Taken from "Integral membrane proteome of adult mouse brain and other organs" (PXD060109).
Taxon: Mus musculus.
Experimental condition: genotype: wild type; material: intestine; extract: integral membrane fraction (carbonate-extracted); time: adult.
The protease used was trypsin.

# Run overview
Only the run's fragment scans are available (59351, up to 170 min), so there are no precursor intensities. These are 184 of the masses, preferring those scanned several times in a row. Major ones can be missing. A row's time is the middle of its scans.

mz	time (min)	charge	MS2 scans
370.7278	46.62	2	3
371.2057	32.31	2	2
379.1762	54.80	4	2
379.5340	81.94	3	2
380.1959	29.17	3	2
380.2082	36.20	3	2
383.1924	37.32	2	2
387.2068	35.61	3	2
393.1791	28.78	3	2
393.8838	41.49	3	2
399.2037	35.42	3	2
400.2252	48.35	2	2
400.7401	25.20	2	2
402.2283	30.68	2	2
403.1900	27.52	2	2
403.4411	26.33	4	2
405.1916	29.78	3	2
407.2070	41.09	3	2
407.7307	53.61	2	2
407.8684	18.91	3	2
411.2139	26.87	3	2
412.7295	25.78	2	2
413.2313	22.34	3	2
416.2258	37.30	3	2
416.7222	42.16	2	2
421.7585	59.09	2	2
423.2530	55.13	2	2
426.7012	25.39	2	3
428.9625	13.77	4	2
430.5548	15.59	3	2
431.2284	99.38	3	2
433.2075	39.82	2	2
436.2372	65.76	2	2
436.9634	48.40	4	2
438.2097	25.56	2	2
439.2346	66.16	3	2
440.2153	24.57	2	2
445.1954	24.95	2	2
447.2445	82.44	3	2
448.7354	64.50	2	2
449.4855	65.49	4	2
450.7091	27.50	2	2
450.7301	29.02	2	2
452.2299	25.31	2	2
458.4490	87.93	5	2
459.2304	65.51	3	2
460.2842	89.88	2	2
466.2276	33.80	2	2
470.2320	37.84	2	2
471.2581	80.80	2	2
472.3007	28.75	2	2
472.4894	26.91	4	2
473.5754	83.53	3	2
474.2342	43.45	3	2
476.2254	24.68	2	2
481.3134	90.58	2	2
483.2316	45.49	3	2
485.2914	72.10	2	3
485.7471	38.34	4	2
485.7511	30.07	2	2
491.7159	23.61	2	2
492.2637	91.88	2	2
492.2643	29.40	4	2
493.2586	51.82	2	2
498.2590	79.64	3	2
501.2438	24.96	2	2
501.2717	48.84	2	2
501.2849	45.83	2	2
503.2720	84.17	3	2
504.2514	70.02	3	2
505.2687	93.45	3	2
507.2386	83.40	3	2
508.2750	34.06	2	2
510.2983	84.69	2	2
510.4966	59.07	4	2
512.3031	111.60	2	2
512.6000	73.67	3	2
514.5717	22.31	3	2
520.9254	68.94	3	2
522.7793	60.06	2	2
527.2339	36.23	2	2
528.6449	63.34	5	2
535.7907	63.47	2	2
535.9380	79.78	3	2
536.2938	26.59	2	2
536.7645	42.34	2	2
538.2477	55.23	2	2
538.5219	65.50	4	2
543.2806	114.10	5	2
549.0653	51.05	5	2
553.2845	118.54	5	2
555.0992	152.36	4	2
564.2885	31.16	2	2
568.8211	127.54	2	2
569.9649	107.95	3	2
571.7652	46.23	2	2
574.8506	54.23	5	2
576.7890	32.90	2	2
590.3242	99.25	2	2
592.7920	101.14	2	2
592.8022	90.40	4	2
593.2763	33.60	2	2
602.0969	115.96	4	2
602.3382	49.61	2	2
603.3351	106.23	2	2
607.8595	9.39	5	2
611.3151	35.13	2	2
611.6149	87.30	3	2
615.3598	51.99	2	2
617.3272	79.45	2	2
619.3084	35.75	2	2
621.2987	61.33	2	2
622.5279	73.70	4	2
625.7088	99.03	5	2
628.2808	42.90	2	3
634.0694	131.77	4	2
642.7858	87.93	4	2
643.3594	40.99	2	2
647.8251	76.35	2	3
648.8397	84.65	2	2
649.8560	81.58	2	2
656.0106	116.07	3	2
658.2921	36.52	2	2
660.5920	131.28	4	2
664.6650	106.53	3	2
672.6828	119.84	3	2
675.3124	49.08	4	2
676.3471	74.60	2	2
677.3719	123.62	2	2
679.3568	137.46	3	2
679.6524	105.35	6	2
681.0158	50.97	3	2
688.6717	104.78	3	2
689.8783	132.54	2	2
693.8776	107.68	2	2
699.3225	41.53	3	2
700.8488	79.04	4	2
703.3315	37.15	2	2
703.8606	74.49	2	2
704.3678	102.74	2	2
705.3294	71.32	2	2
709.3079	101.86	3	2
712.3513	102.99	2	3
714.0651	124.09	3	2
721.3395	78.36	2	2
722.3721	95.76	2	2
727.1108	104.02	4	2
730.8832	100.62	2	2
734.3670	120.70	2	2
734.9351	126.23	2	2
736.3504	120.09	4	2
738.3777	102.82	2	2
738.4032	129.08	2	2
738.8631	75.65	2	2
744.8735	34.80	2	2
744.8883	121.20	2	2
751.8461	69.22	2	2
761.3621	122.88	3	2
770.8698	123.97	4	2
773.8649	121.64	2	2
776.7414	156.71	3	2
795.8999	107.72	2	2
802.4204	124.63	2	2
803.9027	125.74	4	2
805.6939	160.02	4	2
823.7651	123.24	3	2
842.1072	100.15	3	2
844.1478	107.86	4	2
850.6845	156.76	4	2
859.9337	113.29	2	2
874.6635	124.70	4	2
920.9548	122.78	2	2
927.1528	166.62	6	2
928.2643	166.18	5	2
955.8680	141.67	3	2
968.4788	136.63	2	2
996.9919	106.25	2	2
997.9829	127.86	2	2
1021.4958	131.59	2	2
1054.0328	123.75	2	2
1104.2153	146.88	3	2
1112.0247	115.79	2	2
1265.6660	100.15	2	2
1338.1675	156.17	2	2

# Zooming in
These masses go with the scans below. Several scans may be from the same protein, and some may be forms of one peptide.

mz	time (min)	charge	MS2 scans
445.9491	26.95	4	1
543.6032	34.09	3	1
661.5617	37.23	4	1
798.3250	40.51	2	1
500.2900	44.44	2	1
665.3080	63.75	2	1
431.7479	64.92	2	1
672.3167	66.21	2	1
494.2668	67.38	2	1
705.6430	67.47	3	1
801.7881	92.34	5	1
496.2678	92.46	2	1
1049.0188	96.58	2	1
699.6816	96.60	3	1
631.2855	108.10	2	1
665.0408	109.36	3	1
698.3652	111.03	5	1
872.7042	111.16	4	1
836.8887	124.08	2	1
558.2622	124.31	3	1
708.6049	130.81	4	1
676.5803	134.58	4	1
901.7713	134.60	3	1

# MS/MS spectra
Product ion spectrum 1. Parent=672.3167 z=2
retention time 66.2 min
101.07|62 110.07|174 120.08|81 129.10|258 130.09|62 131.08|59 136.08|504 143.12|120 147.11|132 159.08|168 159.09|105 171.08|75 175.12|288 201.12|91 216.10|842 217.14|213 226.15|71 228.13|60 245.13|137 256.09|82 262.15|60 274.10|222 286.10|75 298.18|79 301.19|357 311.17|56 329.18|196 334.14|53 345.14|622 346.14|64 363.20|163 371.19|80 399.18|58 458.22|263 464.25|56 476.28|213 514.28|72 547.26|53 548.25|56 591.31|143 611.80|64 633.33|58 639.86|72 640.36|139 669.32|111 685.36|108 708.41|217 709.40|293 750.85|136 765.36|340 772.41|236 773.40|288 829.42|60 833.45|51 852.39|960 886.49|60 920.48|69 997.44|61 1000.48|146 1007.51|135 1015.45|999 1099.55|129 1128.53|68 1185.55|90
First choice: TGGLYSC[Propionamide]DITSR
Match probability: 90%
From: Integrin alpha-6 (Itga6, Q61739)
Matched peaks: 1015.45 = y8, 852.39 = y7, 216.10 = b3, 136.08 = imm Y, 301.19 = a4, 765.36 = y6, 175.12 = y1, 476.28 = y4, 329.18 = b4, 159.08 = b2, 363.20 = y3, 591.31 = y5, 1185.55 = y10, 1128.53 = y9, 997.44 = y8-H2O, 262.15 = y2, 228.13 = int(GGL), 131.08 = a2, 311.17 = b4-H2O

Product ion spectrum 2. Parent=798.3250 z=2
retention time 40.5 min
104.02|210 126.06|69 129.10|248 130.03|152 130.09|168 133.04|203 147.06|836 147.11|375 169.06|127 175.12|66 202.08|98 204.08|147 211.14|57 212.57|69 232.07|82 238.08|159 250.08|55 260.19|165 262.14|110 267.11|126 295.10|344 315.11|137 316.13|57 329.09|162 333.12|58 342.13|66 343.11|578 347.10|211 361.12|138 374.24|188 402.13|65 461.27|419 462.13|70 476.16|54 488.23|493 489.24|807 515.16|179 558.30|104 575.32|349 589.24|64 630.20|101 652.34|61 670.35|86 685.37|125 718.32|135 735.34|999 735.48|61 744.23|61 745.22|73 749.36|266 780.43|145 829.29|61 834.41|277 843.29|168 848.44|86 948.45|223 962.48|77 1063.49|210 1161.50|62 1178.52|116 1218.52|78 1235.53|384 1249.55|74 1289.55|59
First choice: not identified

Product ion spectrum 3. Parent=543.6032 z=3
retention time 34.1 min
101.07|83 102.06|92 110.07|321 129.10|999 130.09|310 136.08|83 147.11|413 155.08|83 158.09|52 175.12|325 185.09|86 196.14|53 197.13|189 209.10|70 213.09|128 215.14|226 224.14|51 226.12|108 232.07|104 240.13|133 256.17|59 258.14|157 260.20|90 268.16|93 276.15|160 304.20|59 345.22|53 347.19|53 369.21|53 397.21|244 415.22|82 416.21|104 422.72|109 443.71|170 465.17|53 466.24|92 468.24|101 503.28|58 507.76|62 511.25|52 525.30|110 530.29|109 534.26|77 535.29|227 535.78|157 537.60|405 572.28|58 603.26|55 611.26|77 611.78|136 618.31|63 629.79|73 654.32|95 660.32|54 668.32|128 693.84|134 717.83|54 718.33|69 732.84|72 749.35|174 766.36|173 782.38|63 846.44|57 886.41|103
First choice: EIKDEKHMDNLEK
Match probability: 99%
From: Integrin alpha-6 (Itga6, Q61739)
Matched peaks: 129.10 = y1-H2O, 147.11 = y1, 537.60 = parent-H2O³⁺, 110.07 = imm H, 130.09 = y1-NH3, 215.14 = a2, 749.35 = y6, 443.71 = y7²⁺, 276.15 = y2, 258.14 = y2-H2O, 611.78 = b10-H2O²⁺, 693.84 = y11²⁺, 668.32 = b11-H2O²⁺, 886.41 = y7, 468.24 = b4-H2O, 102.06 = a1, 629.79 = y10²⁺, 732.84 = b12-H2O²⁺, 618.31 = y5, 507.76 = y8²⁺, 503.28 = y4, 572.28 = y9²⁺

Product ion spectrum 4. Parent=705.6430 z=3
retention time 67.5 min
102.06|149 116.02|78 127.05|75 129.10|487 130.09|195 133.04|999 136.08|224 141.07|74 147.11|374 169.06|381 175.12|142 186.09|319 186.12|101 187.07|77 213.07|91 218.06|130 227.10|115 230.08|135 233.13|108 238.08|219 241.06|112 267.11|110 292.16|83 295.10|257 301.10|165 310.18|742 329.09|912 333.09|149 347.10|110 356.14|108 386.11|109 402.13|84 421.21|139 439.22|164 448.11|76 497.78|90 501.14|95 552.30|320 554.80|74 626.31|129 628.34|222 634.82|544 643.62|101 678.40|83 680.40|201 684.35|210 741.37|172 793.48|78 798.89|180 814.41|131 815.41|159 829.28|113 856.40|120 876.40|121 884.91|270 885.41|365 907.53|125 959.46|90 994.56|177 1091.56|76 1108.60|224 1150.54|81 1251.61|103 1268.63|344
First choice: EGC[Carbamidomethyl]GDDNVC[Carbamidomethyl]NSNLKLEYK
Match probability: 99%
From: Integrin alpha-6 (Itga6, Q61739)
Matched peaks: 133.04 = imm C(cam), 329.09 = b3-H2O, 310.18 = y2, 634.82 = y10²⁺, 129.10 = y1-H2O, 169.06 = b2-H2O, 147.11 = y1, 885.41 = y15²⁺ 13C, 1268.63 = y10, 552.30 = y4, 884.91 = y15²⁺, 1108.60 = y9, 136.08 = imm Y, 684.35 = y11²⁺, 680.40 = y5, 130.09 = y1-NH3, 798.89 = y13²⁺, 994.56 = y8, 741.37 = y12²⁺, 439.22 = y3, 333.09 = int(C[Carbamidomethyl]GD), 102.06 = a1, 421.21 = y3-H2O, 230.08 = int(DN), 218.06 = int(GC[Carbamidomethyl]), 626.31 = y10-NH3²⁺, 907.53 = y7, 876.40 = y15-NH3²⁺, 856.40 = y14²⁺, 829.28 = b8-H2O, 347.10 = b3, 386.11 = b4-H2O, 1251.61 = y10-NH3, 643.62 = y16³⁺, 501.14 = b5-H2O, 497.78 = y8²⁺, 402.13 = int(GDDN), 292.16 = y2-H2O, 793.48 = y6, 187.07 = b2, 1091.56 = y9-NH3, 448.11 = int(C[Carbamidomethyl]GDD), 554.80 = y9²⁺

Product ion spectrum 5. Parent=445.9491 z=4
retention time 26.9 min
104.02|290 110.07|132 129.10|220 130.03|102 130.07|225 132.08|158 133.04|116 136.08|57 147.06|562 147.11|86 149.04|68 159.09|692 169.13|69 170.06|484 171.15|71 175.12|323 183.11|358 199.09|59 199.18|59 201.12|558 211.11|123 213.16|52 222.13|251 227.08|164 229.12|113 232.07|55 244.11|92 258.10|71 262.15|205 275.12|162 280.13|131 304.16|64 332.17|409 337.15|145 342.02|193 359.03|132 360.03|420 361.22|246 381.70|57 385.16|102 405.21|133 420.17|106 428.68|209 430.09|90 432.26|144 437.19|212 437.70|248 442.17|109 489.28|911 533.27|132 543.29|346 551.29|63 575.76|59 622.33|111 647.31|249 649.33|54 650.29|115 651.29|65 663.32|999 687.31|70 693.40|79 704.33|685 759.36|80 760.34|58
First choice: HHPVC[Carbamidomethyl]SGSC[Carbamidomethyl]HATQFR
Match probability: 90%
From: Kunitz-type protease inhibitor 1 (Spint1, Q9R097)
Matched peaks: 175.12 = y1, 275.12 = b2, 110.07 = imm H, 133.04 = imm C(cam), 622.33 = y5, 551.29 = y4, 575.76 = y10²⁺
Another precursor seems to contribute: WGNQTER/2 at m/z 445.71, with 244.11 = b2, 304.16 = y2, 405.21 = y3, 533.27 = y4, 647.31 = y5, 704.33 = y6

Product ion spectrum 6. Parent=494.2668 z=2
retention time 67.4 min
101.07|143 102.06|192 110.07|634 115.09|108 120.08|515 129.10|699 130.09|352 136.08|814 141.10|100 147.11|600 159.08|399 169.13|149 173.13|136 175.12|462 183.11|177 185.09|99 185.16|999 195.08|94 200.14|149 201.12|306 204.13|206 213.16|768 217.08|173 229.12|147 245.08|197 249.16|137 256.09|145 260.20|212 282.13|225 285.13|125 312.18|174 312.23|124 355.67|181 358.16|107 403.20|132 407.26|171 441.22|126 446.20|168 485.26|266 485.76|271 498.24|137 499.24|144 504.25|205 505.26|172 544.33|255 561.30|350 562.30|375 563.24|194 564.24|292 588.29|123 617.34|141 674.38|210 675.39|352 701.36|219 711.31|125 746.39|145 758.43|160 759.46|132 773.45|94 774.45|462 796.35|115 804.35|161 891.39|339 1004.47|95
First choice: QTDVHFLK
Match probability: 99%
From: Integrin alpha-6 (Itga6, Q61739)
Matched peaks: 129.10 = y1-H2O, 110.07 = imm H, 147.11 = y1, 120.08 = imm F, 130.09 = y1-NH3, 564.24 = b5-NH3, 485.76 = parent-NH3²⁺, 485.26 = parent-H2O²⁺, 544.33 = y4, 282.13 = b5-H2O²⁺, 260.20 = y2, 355.67 = b6-H2O²⁺, 407.26 = y3, 758.43 = y6, 101.07 = a1, 711.31 = b6-NH3

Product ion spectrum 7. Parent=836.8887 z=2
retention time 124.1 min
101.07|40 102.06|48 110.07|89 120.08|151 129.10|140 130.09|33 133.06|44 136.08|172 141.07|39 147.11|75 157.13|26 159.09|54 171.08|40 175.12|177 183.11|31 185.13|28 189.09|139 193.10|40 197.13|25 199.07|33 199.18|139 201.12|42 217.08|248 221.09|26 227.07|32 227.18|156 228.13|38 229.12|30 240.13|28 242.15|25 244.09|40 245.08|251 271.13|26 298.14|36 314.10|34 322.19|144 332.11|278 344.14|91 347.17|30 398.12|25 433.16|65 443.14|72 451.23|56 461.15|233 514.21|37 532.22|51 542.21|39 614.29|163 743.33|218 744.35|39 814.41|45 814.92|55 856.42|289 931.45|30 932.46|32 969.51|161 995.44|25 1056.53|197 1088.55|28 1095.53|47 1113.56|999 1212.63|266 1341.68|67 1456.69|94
First choice: SEDEVGSLIEYEFR
Match probability: 99%
From: Integrin alpha-6 (Itga6, Q61739)
Matched peaks: 1113.56 = y9, 856.42 = y6, 332.11 = b3, 1212.63 = y10, 245.08 = int(ED), 217.08 = b2, 461.15 = b4, 743.33 = y5, 1056.53 = y8, 175.12 = y1, 136.08 = imm Y, 614.29 = y4, 969.51 = y7, 227.18 = int(LI), 120.08 = imm F, 322.19 = y2, 199.18 = int(LI-CO), 189.09 = a2, 1456.69 = y12, 344.14 = int(DEV), 443.14 = b4-H2O, 1341.68 = y11, 433.16 = a4, 451.23 = y3, 102.06 = imm E, 201.12 = int(SL), 542.21 = b5-H2O, 314.10 = b3-H2O, 199.07 = b2-H2O, 227.07 = int(ED-H2O), 183.11 = int(SL-H2O), 229.12 = int(EV)

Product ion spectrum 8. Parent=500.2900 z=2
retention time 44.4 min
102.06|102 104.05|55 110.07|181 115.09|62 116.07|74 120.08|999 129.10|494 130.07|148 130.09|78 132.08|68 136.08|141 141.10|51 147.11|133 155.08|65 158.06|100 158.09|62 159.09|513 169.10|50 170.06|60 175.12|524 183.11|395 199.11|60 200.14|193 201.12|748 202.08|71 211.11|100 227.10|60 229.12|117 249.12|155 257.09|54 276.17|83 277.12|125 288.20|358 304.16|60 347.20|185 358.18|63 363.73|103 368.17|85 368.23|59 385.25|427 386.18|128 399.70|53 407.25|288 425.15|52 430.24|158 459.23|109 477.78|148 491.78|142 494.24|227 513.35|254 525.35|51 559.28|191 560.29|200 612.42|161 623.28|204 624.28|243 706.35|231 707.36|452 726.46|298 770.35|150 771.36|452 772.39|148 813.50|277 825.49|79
First choice: WSNVKPIR
Match probability: 99%
From: Integrin alpha-6 (Itga6, Q61739)
Matched peaks: 175.12 = y1, 159.09 = imm W, 385.25 = y3, 288.20 = y2, 726.46 = y6, 407.25 = y7²⁺, 813.50 = y7, 513.35 = y4, 612.42 = y5, 491.78 = parent-NH3²⁺, 363.73 = y6²⁺, 158.09 = y1-NH3, 368.23 = y3-NH3

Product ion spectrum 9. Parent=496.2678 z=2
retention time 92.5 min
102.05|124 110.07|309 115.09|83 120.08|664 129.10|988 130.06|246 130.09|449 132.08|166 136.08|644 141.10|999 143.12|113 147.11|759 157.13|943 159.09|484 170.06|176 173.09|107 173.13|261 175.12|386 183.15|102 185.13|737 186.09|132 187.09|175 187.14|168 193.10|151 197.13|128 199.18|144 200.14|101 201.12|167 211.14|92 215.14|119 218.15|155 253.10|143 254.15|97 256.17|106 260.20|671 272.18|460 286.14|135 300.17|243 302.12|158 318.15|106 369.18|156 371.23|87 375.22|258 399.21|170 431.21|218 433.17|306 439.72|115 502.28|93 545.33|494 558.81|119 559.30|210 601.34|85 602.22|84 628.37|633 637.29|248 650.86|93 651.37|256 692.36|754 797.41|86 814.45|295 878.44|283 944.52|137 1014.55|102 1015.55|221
First choice: IWM[Oxidation]GIDLK
Match probability: 99%
From: Kunitz-type protease inhibitor 1 (Spint1, Q9R097)
Matched peaks: 129.10 = y1-H2O, 147.11 = y1, 692.36 = y6, 260.20 = y2, 628.37 = y6-CH4SO, 545.33 = y5, 159.09 = imm W, 272.18 = a2, 130.09 = y1-NH3, 433.17 = int(M[Oxidation]GID), 814.45 = y7-CH4SO, 878.44 = y7, 375.22 = y3, 300.17 = b2, 431.21 = y7-NH3²⁺, 286.14 = int(GID), 439.72 = y7²⁺, 318.15 = int(M[Oxidation]GI)

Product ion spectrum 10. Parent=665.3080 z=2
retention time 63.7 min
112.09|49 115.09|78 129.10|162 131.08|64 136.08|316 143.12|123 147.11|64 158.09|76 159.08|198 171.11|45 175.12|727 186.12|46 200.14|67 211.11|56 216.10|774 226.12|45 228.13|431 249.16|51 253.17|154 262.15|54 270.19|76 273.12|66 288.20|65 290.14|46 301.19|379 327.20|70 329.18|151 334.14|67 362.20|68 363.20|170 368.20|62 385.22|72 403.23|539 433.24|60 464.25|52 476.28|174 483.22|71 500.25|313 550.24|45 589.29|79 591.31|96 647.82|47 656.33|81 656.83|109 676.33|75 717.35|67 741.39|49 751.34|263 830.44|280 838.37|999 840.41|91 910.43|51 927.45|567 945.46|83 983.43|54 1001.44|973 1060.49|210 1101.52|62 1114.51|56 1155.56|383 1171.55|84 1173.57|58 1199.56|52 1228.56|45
Relative to scan 1, this peptide measures about 14.02 Da lighter. The peaks in common include that scan's b2, b3, b4, y1, y2, y3, y4 and y5. Shifted by that mass: that scan's y6 to 751.34, y7 to 838.37, y8 to 1001.44, y9 to 1114.51.
First choice: TGGLYSC[Carbamidomethyl]DITSR
Match probability: 99%
From: Integrin alpha-6 (Itga6, Q61739)
Matched peaks: 838.37 = y7, 1001.44 = y8, 216.10 = b3, 175.12 = y1, 301.19 = a4, 136.08 = imm Y, 751.34 = y6, 159.08 = b2, 476.28 = y4, 363.20 = y3, 329.18 = b4, 143.12 = int(GL-CO), 591.31 = y5, 158.09 = y1-NH3, 131.08 = a2, 1114.51 = y9, 983.43 = y8-H2O, 262.15 = y2, 112.09 = imm R-NH3, 171.11 = int(GL), 1228.56 = y11
Another precursor seems to contribute: INVYYNEATGGK/2 at m/z 664.83, with 147.11 = y1, 228.13 = b2, 327.20 = b3, 362.20 = y4, 433.24 = y5, 676.33 = y7, 1101.52 = y10

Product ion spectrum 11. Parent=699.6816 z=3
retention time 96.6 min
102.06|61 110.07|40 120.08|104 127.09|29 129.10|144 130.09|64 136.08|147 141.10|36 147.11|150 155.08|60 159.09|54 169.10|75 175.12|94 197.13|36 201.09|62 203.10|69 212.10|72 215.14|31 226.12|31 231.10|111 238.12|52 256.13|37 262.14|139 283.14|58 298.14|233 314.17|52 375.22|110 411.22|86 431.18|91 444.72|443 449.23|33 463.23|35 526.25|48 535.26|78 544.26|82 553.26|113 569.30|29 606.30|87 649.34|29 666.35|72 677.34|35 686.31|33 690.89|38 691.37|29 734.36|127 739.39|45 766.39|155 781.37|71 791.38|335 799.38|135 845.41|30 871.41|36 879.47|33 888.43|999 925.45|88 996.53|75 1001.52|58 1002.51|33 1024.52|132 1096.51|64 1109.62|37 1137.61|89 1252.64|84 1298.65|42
First choice: TEAELPSAPAELPGGAAC[Carbamidomethyl]LSR
Match probability: 99%
From: Kunitz-type protease inhibitor 1 (Spint1, Q9R097)
Matched peaks: 888.43 = y9, 444.72 = y9²⁺, 791.38 = y8, 298.14 = int(PAE), 799.38 = b8, 734.36 = y7, 553.26 = int(PSAPAE), 231.10 = b2, 175.12 = y1, 431.18 = b4, 925.45 = y19-NH3²⁺, 606.30 = y5, 411.22 = int(AELP), 544.26 = b5, 535.26 = y4, 169.10 = int(AP), 212.10 = int(PGG), 781.37 = b8-H2O, 203.10 = a2, 1096.51 = b11, 201.09 = int(EA), 102.06 = imm E, 155.08 = int(PG), 283.14 = int(PGGA), 1001.52 = y10, 314.17 = int(AEL), 238.12 = int(PSA-H2O), 526.25 = b5-H2O, 1298.65 = y13, 256.13 = int(PSA), 141.10 = int(AP-CO), 871.41 = y9-NH3, 677.34 = y6, 127.09 = int(PG-CO)

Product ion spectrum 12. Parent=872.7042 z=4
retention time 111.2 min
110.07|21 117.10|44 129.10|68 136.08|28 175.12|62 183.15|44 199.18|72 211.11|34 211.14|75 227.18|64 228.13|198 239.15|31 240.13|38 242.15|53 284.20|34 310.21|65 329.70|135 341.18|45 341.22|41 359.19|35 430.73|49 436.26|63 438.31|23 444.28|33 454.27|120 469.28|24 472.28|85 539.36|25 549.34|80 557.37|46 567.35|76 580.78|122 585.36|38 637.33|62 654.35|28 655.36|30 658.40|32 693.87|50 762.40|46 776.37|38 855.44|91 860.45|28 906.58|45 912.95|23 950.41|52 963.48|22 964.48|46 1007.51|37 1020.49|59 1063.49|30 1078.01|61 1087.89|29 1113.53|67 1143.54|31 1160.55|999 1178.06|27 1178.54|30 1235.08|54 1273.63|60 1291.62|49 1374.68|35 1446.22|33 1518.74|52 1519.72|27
First choice: VQLQKPLVLNEADNTDWHLLQGDSDVRVER
Match probability: 99%
From: Kunitz-type protease inhibitor 1 (Spint1, Q9R097)
Matched peaks: 1160.55 = y10, 228.13 = b2, 329.70 = y5²⁺, 580.78 = y10²⁺, 855.44 = y14²⁺, 567.35 = b10²⁺, 211.14 = int(PL), 199.18 = int(LL-CO), 1113.53 = y19²⁺, 310.21 = int(PLV), 227.18 = int(LL), 175.12 = y1, 637.33 = y11²⁺, 1078.01 = y18²⁺, 1273.63 = y11, 1020.49 = y17²⁺, 1235.08 = y21²⁺, 242.15 = int(QL), 693.87 = y12²⁺, 1291.62 = y22²⁺, 430.73 = y7²⁺, 964.48 = y25³⁺, 762.40 = y13²⁺, 906.58 = b8, 183.15 = int(PL-CO), 341.22 = b3, 211.11 = b2-NH3, 1446.22 = y25²⁺, 658.40 = y5, 1143.54 = y10-NH3, 860.45 = y7, 1178.06 = y20²⁺, 469.28 = b4, 912.95 = y15²⁺, 438.31 = int(KPLV), 963.48 = y16²⁺, 110.07 = imm H

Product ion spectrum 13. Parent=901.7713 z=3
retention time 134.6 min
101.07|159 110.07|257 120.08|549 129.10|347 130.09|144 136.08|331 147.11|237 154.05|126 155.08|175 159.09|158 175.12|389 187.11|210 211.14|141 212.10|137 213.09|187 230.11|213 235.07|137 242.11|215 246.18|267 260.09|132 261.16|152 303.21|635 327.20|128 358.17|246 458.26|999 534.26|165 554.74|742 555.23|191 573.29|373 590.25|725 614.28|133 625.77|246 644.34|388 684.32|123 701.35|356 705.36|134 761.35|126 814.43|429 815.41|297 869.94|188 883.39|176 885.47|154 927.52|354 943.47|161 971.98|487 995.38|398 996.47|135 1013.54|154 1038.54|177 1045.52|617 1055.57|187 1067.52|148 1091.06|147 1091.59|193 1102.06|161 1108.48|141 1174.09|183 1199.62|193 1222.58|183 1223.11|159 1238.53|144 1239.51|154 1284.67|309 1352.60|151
First choice: SGDPGSLFGFSLAMHWQLQPEDKR
Match probability: 99%
From: Integrin alpha-6 (Itga6, Q61739)
Matched peaks: 303.21 = y2, 1045.52 = y17²⁺, 120.08 = imm F, 971.98 = y16²⁺, 175.12 = y1, 644.34 = y5, 815.41 = y21³⁺, 110.07 = imm H, 242.11 = int(PGS), 1199.62 = y9, 869.94 = y14²⁺, 1174.09 = y20²⁺, 943.47 = y15²⁺, 1102.06 = y18²⁺, 101.07 = imm Q, 159.09 = imm W, 1013.54 = y8, 614.28 = b7, 260.09 = b3, 761.35 = b8

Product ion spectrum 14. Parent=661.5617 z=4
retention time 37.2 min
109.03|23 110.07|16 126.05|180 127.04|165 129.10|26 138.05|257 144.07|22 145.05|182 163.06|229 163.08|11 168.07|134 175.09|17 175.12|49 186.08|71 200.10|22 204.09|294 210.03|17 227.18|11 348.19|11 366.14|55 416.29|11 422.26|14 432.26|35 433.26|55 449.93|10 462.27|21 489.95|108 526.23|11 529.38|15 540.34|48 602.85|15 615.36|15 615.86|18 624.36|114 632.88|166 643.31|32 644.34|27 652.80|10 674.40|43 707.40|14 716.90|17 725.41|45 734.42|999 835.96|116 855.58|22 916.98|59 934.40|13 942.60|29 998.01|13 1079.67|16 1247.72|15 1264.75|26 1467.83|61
First choice: AN[Glycan:HexNAc2Hex6]HSGAVVLLKR
Match probability: 90%
From: Integrin alpha-6 (Itga6, Q61739)
Matched peaks: 734.42 = Y1²⁺, 204.09 = oxonium HexNAc, 138.05 = oxonium HexNAc fragment, 632.88 = Y0²⁺, 168.07 = oxonium HexNAc-2H2O, 835.96 = Y2²⁺, 489.95 = Y1³⁺, 186.08 = oxonium HexNAc-H2O, 1467.83 = Y1, 916.98 = Y3²⁺, 366.14 = oxonium HexHexNAc, 175.12 = y1, 540.34 = y10²⁺, 942.60 = y9, 1264.75 = Y0, 144.07 = oxonium HexNAc fragment, 855.58 = y8, 1079.67 = y10, 110.07 = imm H, 529.38 = y4, 422.26 = Y0³⁺, 998.01 = Y4²⁺, 416.29 = y3, 227.18 = int(LL)

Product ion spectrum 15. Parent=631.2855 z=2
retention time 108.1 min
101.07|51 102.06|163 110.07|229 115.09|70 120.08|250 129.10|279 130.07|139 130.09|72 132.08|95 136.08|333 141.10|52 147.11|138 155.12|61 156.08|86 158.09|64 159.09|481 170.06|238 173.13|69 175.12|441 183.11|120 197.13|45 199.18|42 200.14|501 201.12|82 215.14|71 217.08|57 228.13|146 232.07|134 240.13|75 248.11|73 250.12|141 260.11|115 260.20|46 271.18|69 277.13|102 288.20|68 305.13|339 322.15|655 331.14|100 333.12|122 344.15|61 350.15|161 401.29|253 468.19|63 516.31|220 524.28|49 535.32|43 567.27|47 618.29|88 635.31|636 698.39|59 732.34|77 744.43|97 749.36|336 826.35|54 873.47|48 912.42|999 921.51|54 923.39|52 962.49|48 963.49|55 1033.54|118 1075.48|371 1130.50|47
First choice: WYYNPFSER
Match probability: 99%
From: Kunitz-type protease inhibitor 1 (Spint1, Q9R097)
Matched peaks: 912.42 = y7, 322.15 = a2, 635.31 = y5, 159.09 = imm W, 175.12 = y1, 1075.48 = y8, 749.36 = y6, 136.08 = imm Y, 120.08 = imm F, 102.06 = imm E, 350.15 = b2, 618.29 = y5-NH3, 158.09 = y1-NH3, 217.08 = int(SE)

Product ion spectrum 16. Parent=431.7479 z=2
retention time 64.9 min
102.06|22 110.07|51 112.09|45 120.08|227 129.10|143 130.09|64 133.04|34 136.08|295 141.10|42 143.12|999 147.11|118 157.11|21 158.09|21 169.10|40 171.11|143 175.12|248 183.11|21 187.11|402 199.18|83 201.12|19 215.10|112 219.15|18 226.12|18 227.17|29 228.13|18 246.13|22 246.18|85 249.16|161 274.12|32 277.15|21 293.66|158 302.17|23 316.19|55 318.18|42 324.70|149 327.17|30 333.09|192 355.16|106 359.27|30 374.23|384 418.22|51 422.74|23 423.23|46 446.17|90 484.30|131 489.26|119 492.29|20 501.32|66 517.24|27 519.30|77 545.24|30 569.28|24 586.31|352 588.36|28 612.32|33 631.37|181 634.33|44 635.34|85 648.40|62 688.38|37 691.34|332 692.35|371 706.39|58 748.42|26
First choice: DVFGLRR
Match probability: 60%
From: Kunitz-type protease inhibitor 1 (Spint1, Q9R097), if the peptide is right
Matched peaks: 187.11 = a2, 374.23 = y6²⁺, 175.12 = y1, 120.08 = imm F, 631.37 = y5-NH3, 324.70 = y5²⁺, 484.30 = y4-NH3, 215.10 = b2, 501.32 = y4, 648.40 = y5, 316.19 = y5-NH3²⁺, 423.23 = parent-NH3²⁺, 112.09 = imm R-NH3, 688.38 = b6, 422.74 = parent-H2O²⁺, 158.09 = y1-NH3, 157.11 = y1-H2O
Another precursor seems to contribute: GLGDC[Carbamidomethyl]LVK/2 at m/z 431.23, with 147.11 = y1, 171.11 = b2, 228.13 = b3, 246.18 = y2, 359.27 = y3, 519.30 = y4, 691.34 = y6

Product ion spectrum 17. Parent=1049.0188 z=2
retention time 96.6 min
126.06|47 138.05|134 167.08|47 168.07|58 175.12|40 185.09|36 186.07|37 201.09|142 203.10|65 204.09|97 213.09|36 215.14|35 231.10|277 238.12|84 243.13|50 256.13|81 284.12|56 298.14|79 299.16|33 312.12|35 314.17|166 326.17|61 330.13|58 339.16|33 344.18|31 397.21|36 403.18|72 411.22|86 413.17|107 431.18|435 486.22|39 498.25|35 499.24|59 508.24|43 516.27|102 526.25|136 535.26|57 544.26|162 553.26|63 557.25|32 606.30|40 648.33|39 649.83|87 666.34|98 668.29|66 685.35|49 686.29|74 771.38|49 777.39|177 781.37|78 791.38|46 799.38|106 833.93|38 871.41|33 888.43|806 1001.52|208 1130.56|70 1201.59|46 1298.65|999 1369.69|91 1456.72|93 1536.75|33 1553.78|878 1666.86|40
The same neutral mass as scan 11, at another charge and at about the same time. The peaks in common include scan 11's b5, b8, y1, y5, y8, y9, y10 and y13.
First choice: TEAELPSAPAELPGGAAC[Carbamidomethyl]LSR
Match probability: 99%
From: Kunitz-type protease inhibitor 1 (Spint1, Q9R097)
Matched peaks: 1298.65 = y13, 1553.78 = y16, 888.43 = y9, 431.18 = b4, 231.10 = b2, 1001.52 = y10, 777.39 = y16²⁺, 314.17 = int(AEL), 544.26 = b5, 201.09 = int(EA), 526.25 = b5-H2O, 413.17 = b4-H2O, 799.38 = b8, 516.27 = a5, 1456.72 = y15, 1369.69 = y14, 649.83 = y13²⁺, 411.22 = int(AELP), 238.12 = int(PSA-H2O), 256.13 = int(PSA), 298.14 = int(PAE), 781.37 = b8-H2O, 403.18 = a4, 1130.56 = y11, 203.10 = a2, 553.26 = int(PSAPAE), 330.13 = int(EAE), 284.12 = b3-H2O, 243.13 = int(EL), 771.38 = a8, 685.35 = y14²⁺, 167.08 = int(PS-H2O), 791.38 = y8, 1201.59 = y12, 606.30 = y5, 175.12 = y1, 1666.86 = y17, 833.93 = y17²⁺, 185.09 = int(PS), 397.21 = int(ELPG), 213.09 = b2-H2O, 215.14 = int(EL-CO), 312.12 = int(EAE-H2O), 1536.75 = y16-NH3, 871.41 = y9-NH3

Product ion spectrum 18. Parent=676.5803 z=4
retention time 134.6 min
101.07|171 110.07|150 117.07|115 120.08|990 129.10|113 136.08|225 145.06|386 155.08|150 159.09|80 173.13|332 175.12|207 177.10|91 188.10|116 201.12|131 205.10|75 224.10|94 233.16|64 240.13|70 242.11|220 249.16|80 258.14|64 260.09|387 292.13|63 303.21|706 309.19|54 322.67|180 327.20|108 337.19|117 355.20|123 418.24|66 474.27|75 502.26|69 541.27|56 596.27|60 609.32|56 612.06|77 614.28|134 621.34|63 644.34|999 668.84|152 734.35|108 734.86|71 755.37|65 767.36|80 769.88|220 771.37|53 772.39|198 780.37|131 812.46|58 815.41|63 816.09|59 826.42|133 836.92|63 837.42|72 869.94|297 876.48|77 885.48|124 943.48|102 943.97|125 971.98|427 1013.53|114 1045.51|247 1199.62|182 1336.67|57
The same neutral mass as scan 13, at another charge and at about the same time. The peaks in common include that scan's y5, y8, y9, y14²⁺, y15²⁺, y16²⁺, y17²⁺ and y21³⁺.
First choice: SGDPGSLFGFSLAMHWQLQPEDKR
Match probability: 99%
From: Integrin alpha-6 (Itga6, Q61739)
Matched peaks: 644.34 = y5, 120.08 = imm F, 303.21 = y2, 971.98 = y16²⁺, 260.09 = b3, 145.06 = b2, 173.13 = int(SL-CO), 869.94 = y14²⁺, 1045.51 = y17²⁺, 242.11 = int(PGS), 769.88 = y12²⁺, 175.12 = y1, 772.39 = y6, 1199.62 = y9, 322.67 = y5²⁺, 101.07 = imm Q, 668.84 = y10²⁺, 155.08 = int(PG), 110.07 = imm H, 614.28 = b7, 826.42 = y13²⁺, 201.12 = int(SL), 885.48 = y7, 355.20 = int(PGSL), 117.07 = a2, 1013.53 = y8, 943.48 = y15²⁺, 224.10 = int(PGS-H2O), 177.10 = int(FG-CO), 159.09 = imm W, 205.10 = int(FG), 240.13 = int(GSL-H2O), 502.26 = int(PGSLF), 418.24 = y3, 755.37 = y6-NH3, 258.14 = int(GSL), 292.13 = int(GFS), 815.41 = y21³⁺, 596.27 = b7-H2O, 1336.67 = y10

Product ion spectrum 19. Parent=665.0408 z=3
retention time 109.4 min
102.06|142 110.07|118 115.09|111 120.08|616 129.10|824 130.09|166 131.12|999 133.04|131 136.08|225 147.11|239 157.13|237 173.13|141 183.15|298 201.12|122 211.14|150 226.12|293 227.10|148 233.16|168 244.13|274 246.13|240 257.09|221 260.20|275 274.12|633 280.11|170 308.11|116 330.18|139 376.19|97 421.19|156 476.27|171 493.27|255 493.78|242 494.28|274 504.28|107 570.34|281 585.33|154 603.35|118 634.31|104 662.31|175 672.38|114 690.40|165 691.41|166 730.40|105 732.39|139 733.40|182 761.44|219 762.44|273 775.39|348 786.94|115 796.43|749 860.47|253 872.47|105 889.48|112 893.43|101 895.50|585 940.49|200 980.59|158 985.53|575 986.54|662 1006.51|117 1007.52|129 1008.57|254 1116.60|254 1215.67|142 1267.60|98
First choice: RVNSLPEVLPILNSNEAK
Match probability: 90%
From: Integrin alpha-6 (Itga6, Q61739)
Matched peaks: 129.10 = y1-H2O, 796.43 = b7, 986.54 = y9 13C, 120.08 = b2-NH3²⁺, 895.50 = b8, 985.53 = y9, 775.39 = y7, 570.34 = b5, 493.27 = y9²⁺, 1008.57 = b9, 860.47 = y16-H2O²⁺, 147.11 = y1, 662.31 = y6, 130.09 = y1-NH3, 980.59 = a9, 102.06 = imm E, 201.12 = y2-NH3
Another precursor seems to contribute: LC[Carbamidomethyl]FLDKVEPQATISEIK/3 at m/z 664.36, with 260.20 = y2, 274.12 = b2, 421.19 = b3, 476.27 = y4, 690.40 = y6, 761.44 = y7

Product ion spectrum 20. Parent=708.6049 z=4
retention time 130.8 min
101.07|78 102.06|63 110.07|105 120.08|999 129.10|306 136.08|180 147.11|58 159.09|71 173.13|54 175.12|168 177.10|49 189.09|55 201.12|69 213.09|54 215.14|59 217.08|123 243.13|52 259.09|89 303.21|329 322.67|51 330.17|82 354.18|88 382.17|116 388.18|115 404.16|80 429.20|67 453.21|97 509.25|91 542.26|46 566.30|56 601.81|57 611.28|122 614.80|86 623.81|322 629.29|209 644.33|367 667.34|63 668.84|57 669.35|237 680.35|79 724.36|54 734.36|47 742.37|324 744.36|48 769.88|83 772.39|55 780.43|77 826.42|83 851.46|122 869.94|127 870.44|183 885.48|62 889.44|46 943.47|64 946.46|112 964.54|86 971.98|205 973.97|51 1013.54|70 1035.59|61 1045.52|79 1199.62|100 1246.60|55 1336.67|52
Compared with scan 18, the neutral mass is about 128.10 Da heavier. Shared peaks include that scan's y10, y10²⁺, y12²⁺, y13²⁺, y14²⁺, y15²⁺, y16²⁺ and y17²⁺. Shifted by that mass: scan 18's b3 to 388.18 (b4 here), b7 to 742.37 (b8 here).
First choice: KSGDPGSLFGFSLAMHWQLQPEDKR
Match probability: 99%
From: Integrin alpha-6 (Itga6, Q61739)
Matched peaks: 120.08 = imm F, 644.33 = y5, 303.21 = y2, 742.37 = b8, 629.29 = b7, 971.98 = y16²⁺, 870.44 = y14²⁺ 13C, 175.12 = y1, 869.94 = y14²⁺, 611.28 = b7-H2O, 388.18 = b4, 946.46 = b10, 110.07 = imm H, 1199.62 = y9, 769.88 = y12²⁺, 826.42 = y13²⁺, 1045.52 = y17²⁺, 101.07 = imm Q, 159.09 = imm W, 1013.54 = y8, 201.12 = int(SL), 943.47 = y15²⁺, 102.06 = imm E, 885.48 = y7, 668.84 = y10²⁺, 772.39 = y6, 173.13 = int(SL-CO), 213.09 = int(DP), 724.36 = b8-H2O, 1336.67 = y10, 973.97 = b18²⁺, 322.67 = y5²⁺, 734.36 = y11²⁺, 542.26 = b6, 889.44 = b9

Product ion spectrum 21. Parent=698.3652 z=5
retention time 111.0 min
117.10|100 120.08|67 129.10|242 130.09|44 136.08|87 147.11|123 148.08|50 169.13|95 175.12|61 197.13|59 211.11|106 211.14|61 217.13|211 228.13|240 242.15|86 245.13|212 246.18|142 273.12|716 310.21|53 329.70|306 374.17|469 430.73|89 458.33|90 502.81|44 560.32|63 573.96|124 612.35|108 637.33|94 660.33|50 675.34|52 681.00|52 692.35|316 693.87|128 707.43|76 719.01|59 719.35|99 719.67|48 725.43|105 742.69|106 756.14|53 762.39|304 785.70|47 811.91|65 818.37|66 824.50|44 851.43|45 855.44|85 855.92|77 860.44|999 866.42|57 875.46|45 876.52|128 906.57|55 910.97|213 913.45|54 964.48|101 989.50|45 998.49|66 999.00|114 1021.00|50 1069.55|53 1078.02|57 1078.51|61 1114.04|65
The same neutral mass as scan 12, in a different charge state and at about the same time. Shared peaks include scan 12's y7, y7²⁺, y11²⁺, y12²⁺, y13²⁺, y14²⁺, y18²⁺ and y25³⁺.
First choice: VQLQKPLVLNEADNTDWHLLQGDSDVRVER
Match probability: 90%
From: Kunitz-type protease inhibitor 1 (Spint1, Q9R097)
Matched peaks: 860.44 = y7, 329.70 = y5²⁺, 762.39 = y13²⁺, 228.13 = b2, 693.87 = y12²⁺, 742.69 = y19³⁺, 211.11 = b2-NH3, 964.48 = y25³⁺, 719.35 = y18³⁺ 13C, 637.33 = y11²⁺, 430.73 = y7²⁺, 855.44 = y14²⁺, 175.12 = y1, 719.01 = y18³⁺, 1078.02 = y18²⁺, 906.57 = b8, 310.21 = int(PLV), 785.70 = y20³⁺

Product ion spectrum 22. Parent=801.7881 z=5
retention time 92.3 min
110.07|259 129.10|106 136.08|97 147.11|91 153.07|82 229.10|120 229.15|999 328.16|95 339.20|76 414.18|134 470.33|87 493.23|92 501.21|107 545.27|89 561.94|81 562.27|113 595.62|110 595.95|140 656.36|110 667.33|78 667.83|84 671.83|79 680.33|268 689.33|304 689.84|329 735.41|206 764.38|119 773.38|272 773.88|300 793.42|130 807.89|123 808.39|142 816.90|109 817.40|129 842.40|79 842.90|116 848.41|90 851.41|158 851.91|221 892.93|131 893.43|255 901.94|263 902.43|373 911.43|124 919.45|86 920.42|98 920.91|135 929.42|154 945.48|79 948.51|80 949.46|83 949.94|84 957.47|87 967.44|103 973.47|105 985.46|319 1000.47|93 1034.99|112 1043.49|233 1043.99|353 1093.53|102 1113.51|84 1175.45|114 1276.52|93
First choice: EFHSPLHHPPPTPASSTVSTTEDTEHLVYNHTTQPL
Match probability: 90%
From: Kunitz-type protease inhibitor 1 (Spint1, Q9R097)
Matched peaks: 229.15 = y2, 902.43 = b17-H2O²⁺ 13C, 1043.99 = y18²⁺ 13C, 689.84 = b12²⁺ 13C, 985.46 = b8, 689.33 = b12²⁺, 773.88 = b14²⁺ 13C, 773.38 = b14²⁺, 680.33 = b12-H2O²⁺, 901.94 = b17-H2O²⁺, 110.07 = imm H, 1043.49 = y18²⁺, 851.91 = b16-H2O²⁺ 13C, 851.41 = b16-H2O²⁺, 808.39 = b15-H2O²⁺ 13C, 414.18 = b3, 817.40 = b15²⁺ 13C, 807.89 = b15-H2O²⁺, 764.38 = b14-H2O²⁺, 1034.99 = y18-NH3²⁺, 816.90 = b15²⁺, 501.21 = b4, 973.47 = y8, 967.44 = b8-H2O, 136.08 = imm Y, 493.23 = b8²⁺, 848.41 = b7, 957.47 = a8, 949.46 = y16²⁺, 339.20 = y3-H2O

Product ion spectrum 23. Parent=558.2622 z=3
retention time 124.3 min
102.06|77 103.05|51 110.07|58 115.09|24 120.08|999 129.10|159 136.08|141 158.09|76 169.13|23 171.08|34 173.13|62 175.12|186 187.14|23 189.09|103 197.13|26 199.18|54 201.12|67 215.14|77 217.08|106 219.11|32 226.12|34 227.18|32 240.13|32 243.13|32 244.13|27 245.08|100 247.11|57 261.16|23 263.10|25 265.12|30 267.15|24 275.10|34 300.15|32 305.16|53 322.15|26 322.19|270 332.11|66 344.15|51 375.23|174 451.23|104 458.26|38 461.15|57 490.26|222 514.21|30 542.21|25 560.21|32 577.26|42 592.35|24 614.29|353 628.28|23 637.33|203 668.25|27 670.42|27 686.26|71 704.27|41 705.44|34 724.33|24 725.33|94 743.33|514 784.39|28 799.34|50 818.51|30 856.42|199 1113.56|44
Same neutral mass as scan 7, in a different charge state and at about the same time. Recurring here: that scan's b4, y1, y2, y3, y4, y5, y6 and y9.
First choice: SEDEVGSLIEYEFR
Match probability: 99%
From: Integrin alpha-6 (Itga6, Q61739)
Matched peaks: 120.08 = imm F, 743.33 = y5, 614.29 = y4, 322.19 = y2, 856.42 = y6, 175.12 = y1, 136.08 = imm Y, 217.08 = b2, 451.23 = y3, 189.09 = a2, 245.08 = int(ED), 725.33 = y5-H2O, 102.06 = imm E, 215.14 = int(IE-CO), 158.09 = y1-NH3, 686.26 = b7-H2O, 201.12 = int(SL), 332.11 = b3, 173.13 = int(SL-CO), 461.15 = b4, 199.18 = int(LI-CO), 305.16 = y2-NH3, 344.15 = int(DEV), 799.34 = b8-H2O, 1113.56 = y9, 704.27 = b7, 226.12 = y3²⁺, 243.13 = int(IE), 560.21 = b5, 227.18 = int(LI), 244.13 = int(VGS), 542.21 = b5-H2O

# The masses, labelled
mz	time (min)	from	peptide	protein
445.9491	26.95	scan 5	HHPVC[Carbamidomethyl]SGSC[Carbamidomethyl]HATQFR	Spint1
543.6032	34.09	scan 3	EIKDEKHMDNLEK	Itga6
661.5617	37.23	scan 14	AN[Glycan:HexNAc2Hex6]HSGAVVLLKR	Itga6
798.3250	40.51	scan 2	unknown	-
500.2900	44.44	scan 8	WSNVKPIR	Itga6
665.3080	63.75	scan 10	TGGLYSC[Carbamidomethyl]DITSR	Itga6
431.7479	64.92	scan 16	DVFGLRR (uncertain)	Spint1, if the peptide is right
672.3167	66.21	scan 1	TGGLYSC[Propionamide]DITSR	Itga6
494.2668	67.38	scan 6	QTDVHFLK	Itga6
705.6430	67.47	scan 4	EGC[Carbamidomethyl]GDDNVC[Carbamidomethyl]NSNLKLEYK	Itga6
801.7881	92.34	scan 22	EFHSPLHHPPPTPASSTVSTTEDTEHLVYNHTTQPL	Spint1
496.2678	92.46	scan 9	IWM[Oxidation]GIDLK	Spint1
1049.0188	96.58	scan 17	TEAELPSAPAELPGGAAC[Carbamidomethyl]LSR	Spint1
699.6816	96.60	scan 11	TEAELPSAPAELPGGAAC[Carbamidomethyl]LSR	Spint1
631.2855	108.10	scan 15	WYYNPFSER	Spint1
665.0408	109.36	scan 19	RVNSLPEVLPILNSNEAK	Itga6
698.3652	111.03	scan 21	VQLQKPLVLNEADNTDWHLLQGDSDVRVER	Spint1
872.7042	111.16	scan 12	VQLQKPLVLNEADNTDWHLLQGDSDVRVER	Spint1
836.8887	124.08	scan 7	SEDEVGSLIEYEFR	Itga6
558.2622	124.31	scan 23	SEDEVGSLIEYEFR	Itga6
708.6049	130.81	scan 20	KSGDPGSLFGFSLAMHWQLQPEDKR	Itga6
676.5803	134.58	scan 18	SGDPGSLFGFSLAMHWQLQPEDKR	Itga6
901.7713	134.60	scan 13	SGDPGSLFGFSLAMHWQLQPEDKR	Itga6

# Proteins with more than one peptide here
- Scans 1, 3, 4, 6, 7, 8, 10, 13, 14, 18, 19, 20 and 23: 10 peptides of Integrin alpha-6 (Itga6, Q61739). These scans cover residues 36-60, 80-91, 283-294, 361-368, 596-613, 616-641, 822-835 and 1065-1077 of its 1091 residues.
- Scans 5, 9, 11, 12, 15, 17, 21 and 22: 6 peptides of Kunitz-type protease inhibitor 1 (Spint1, Q9R097). These scans cover residues 27-47, 159-196, 305-319, 385-393 and 472-507 of its 507 residues. Scan 16 may belong here too.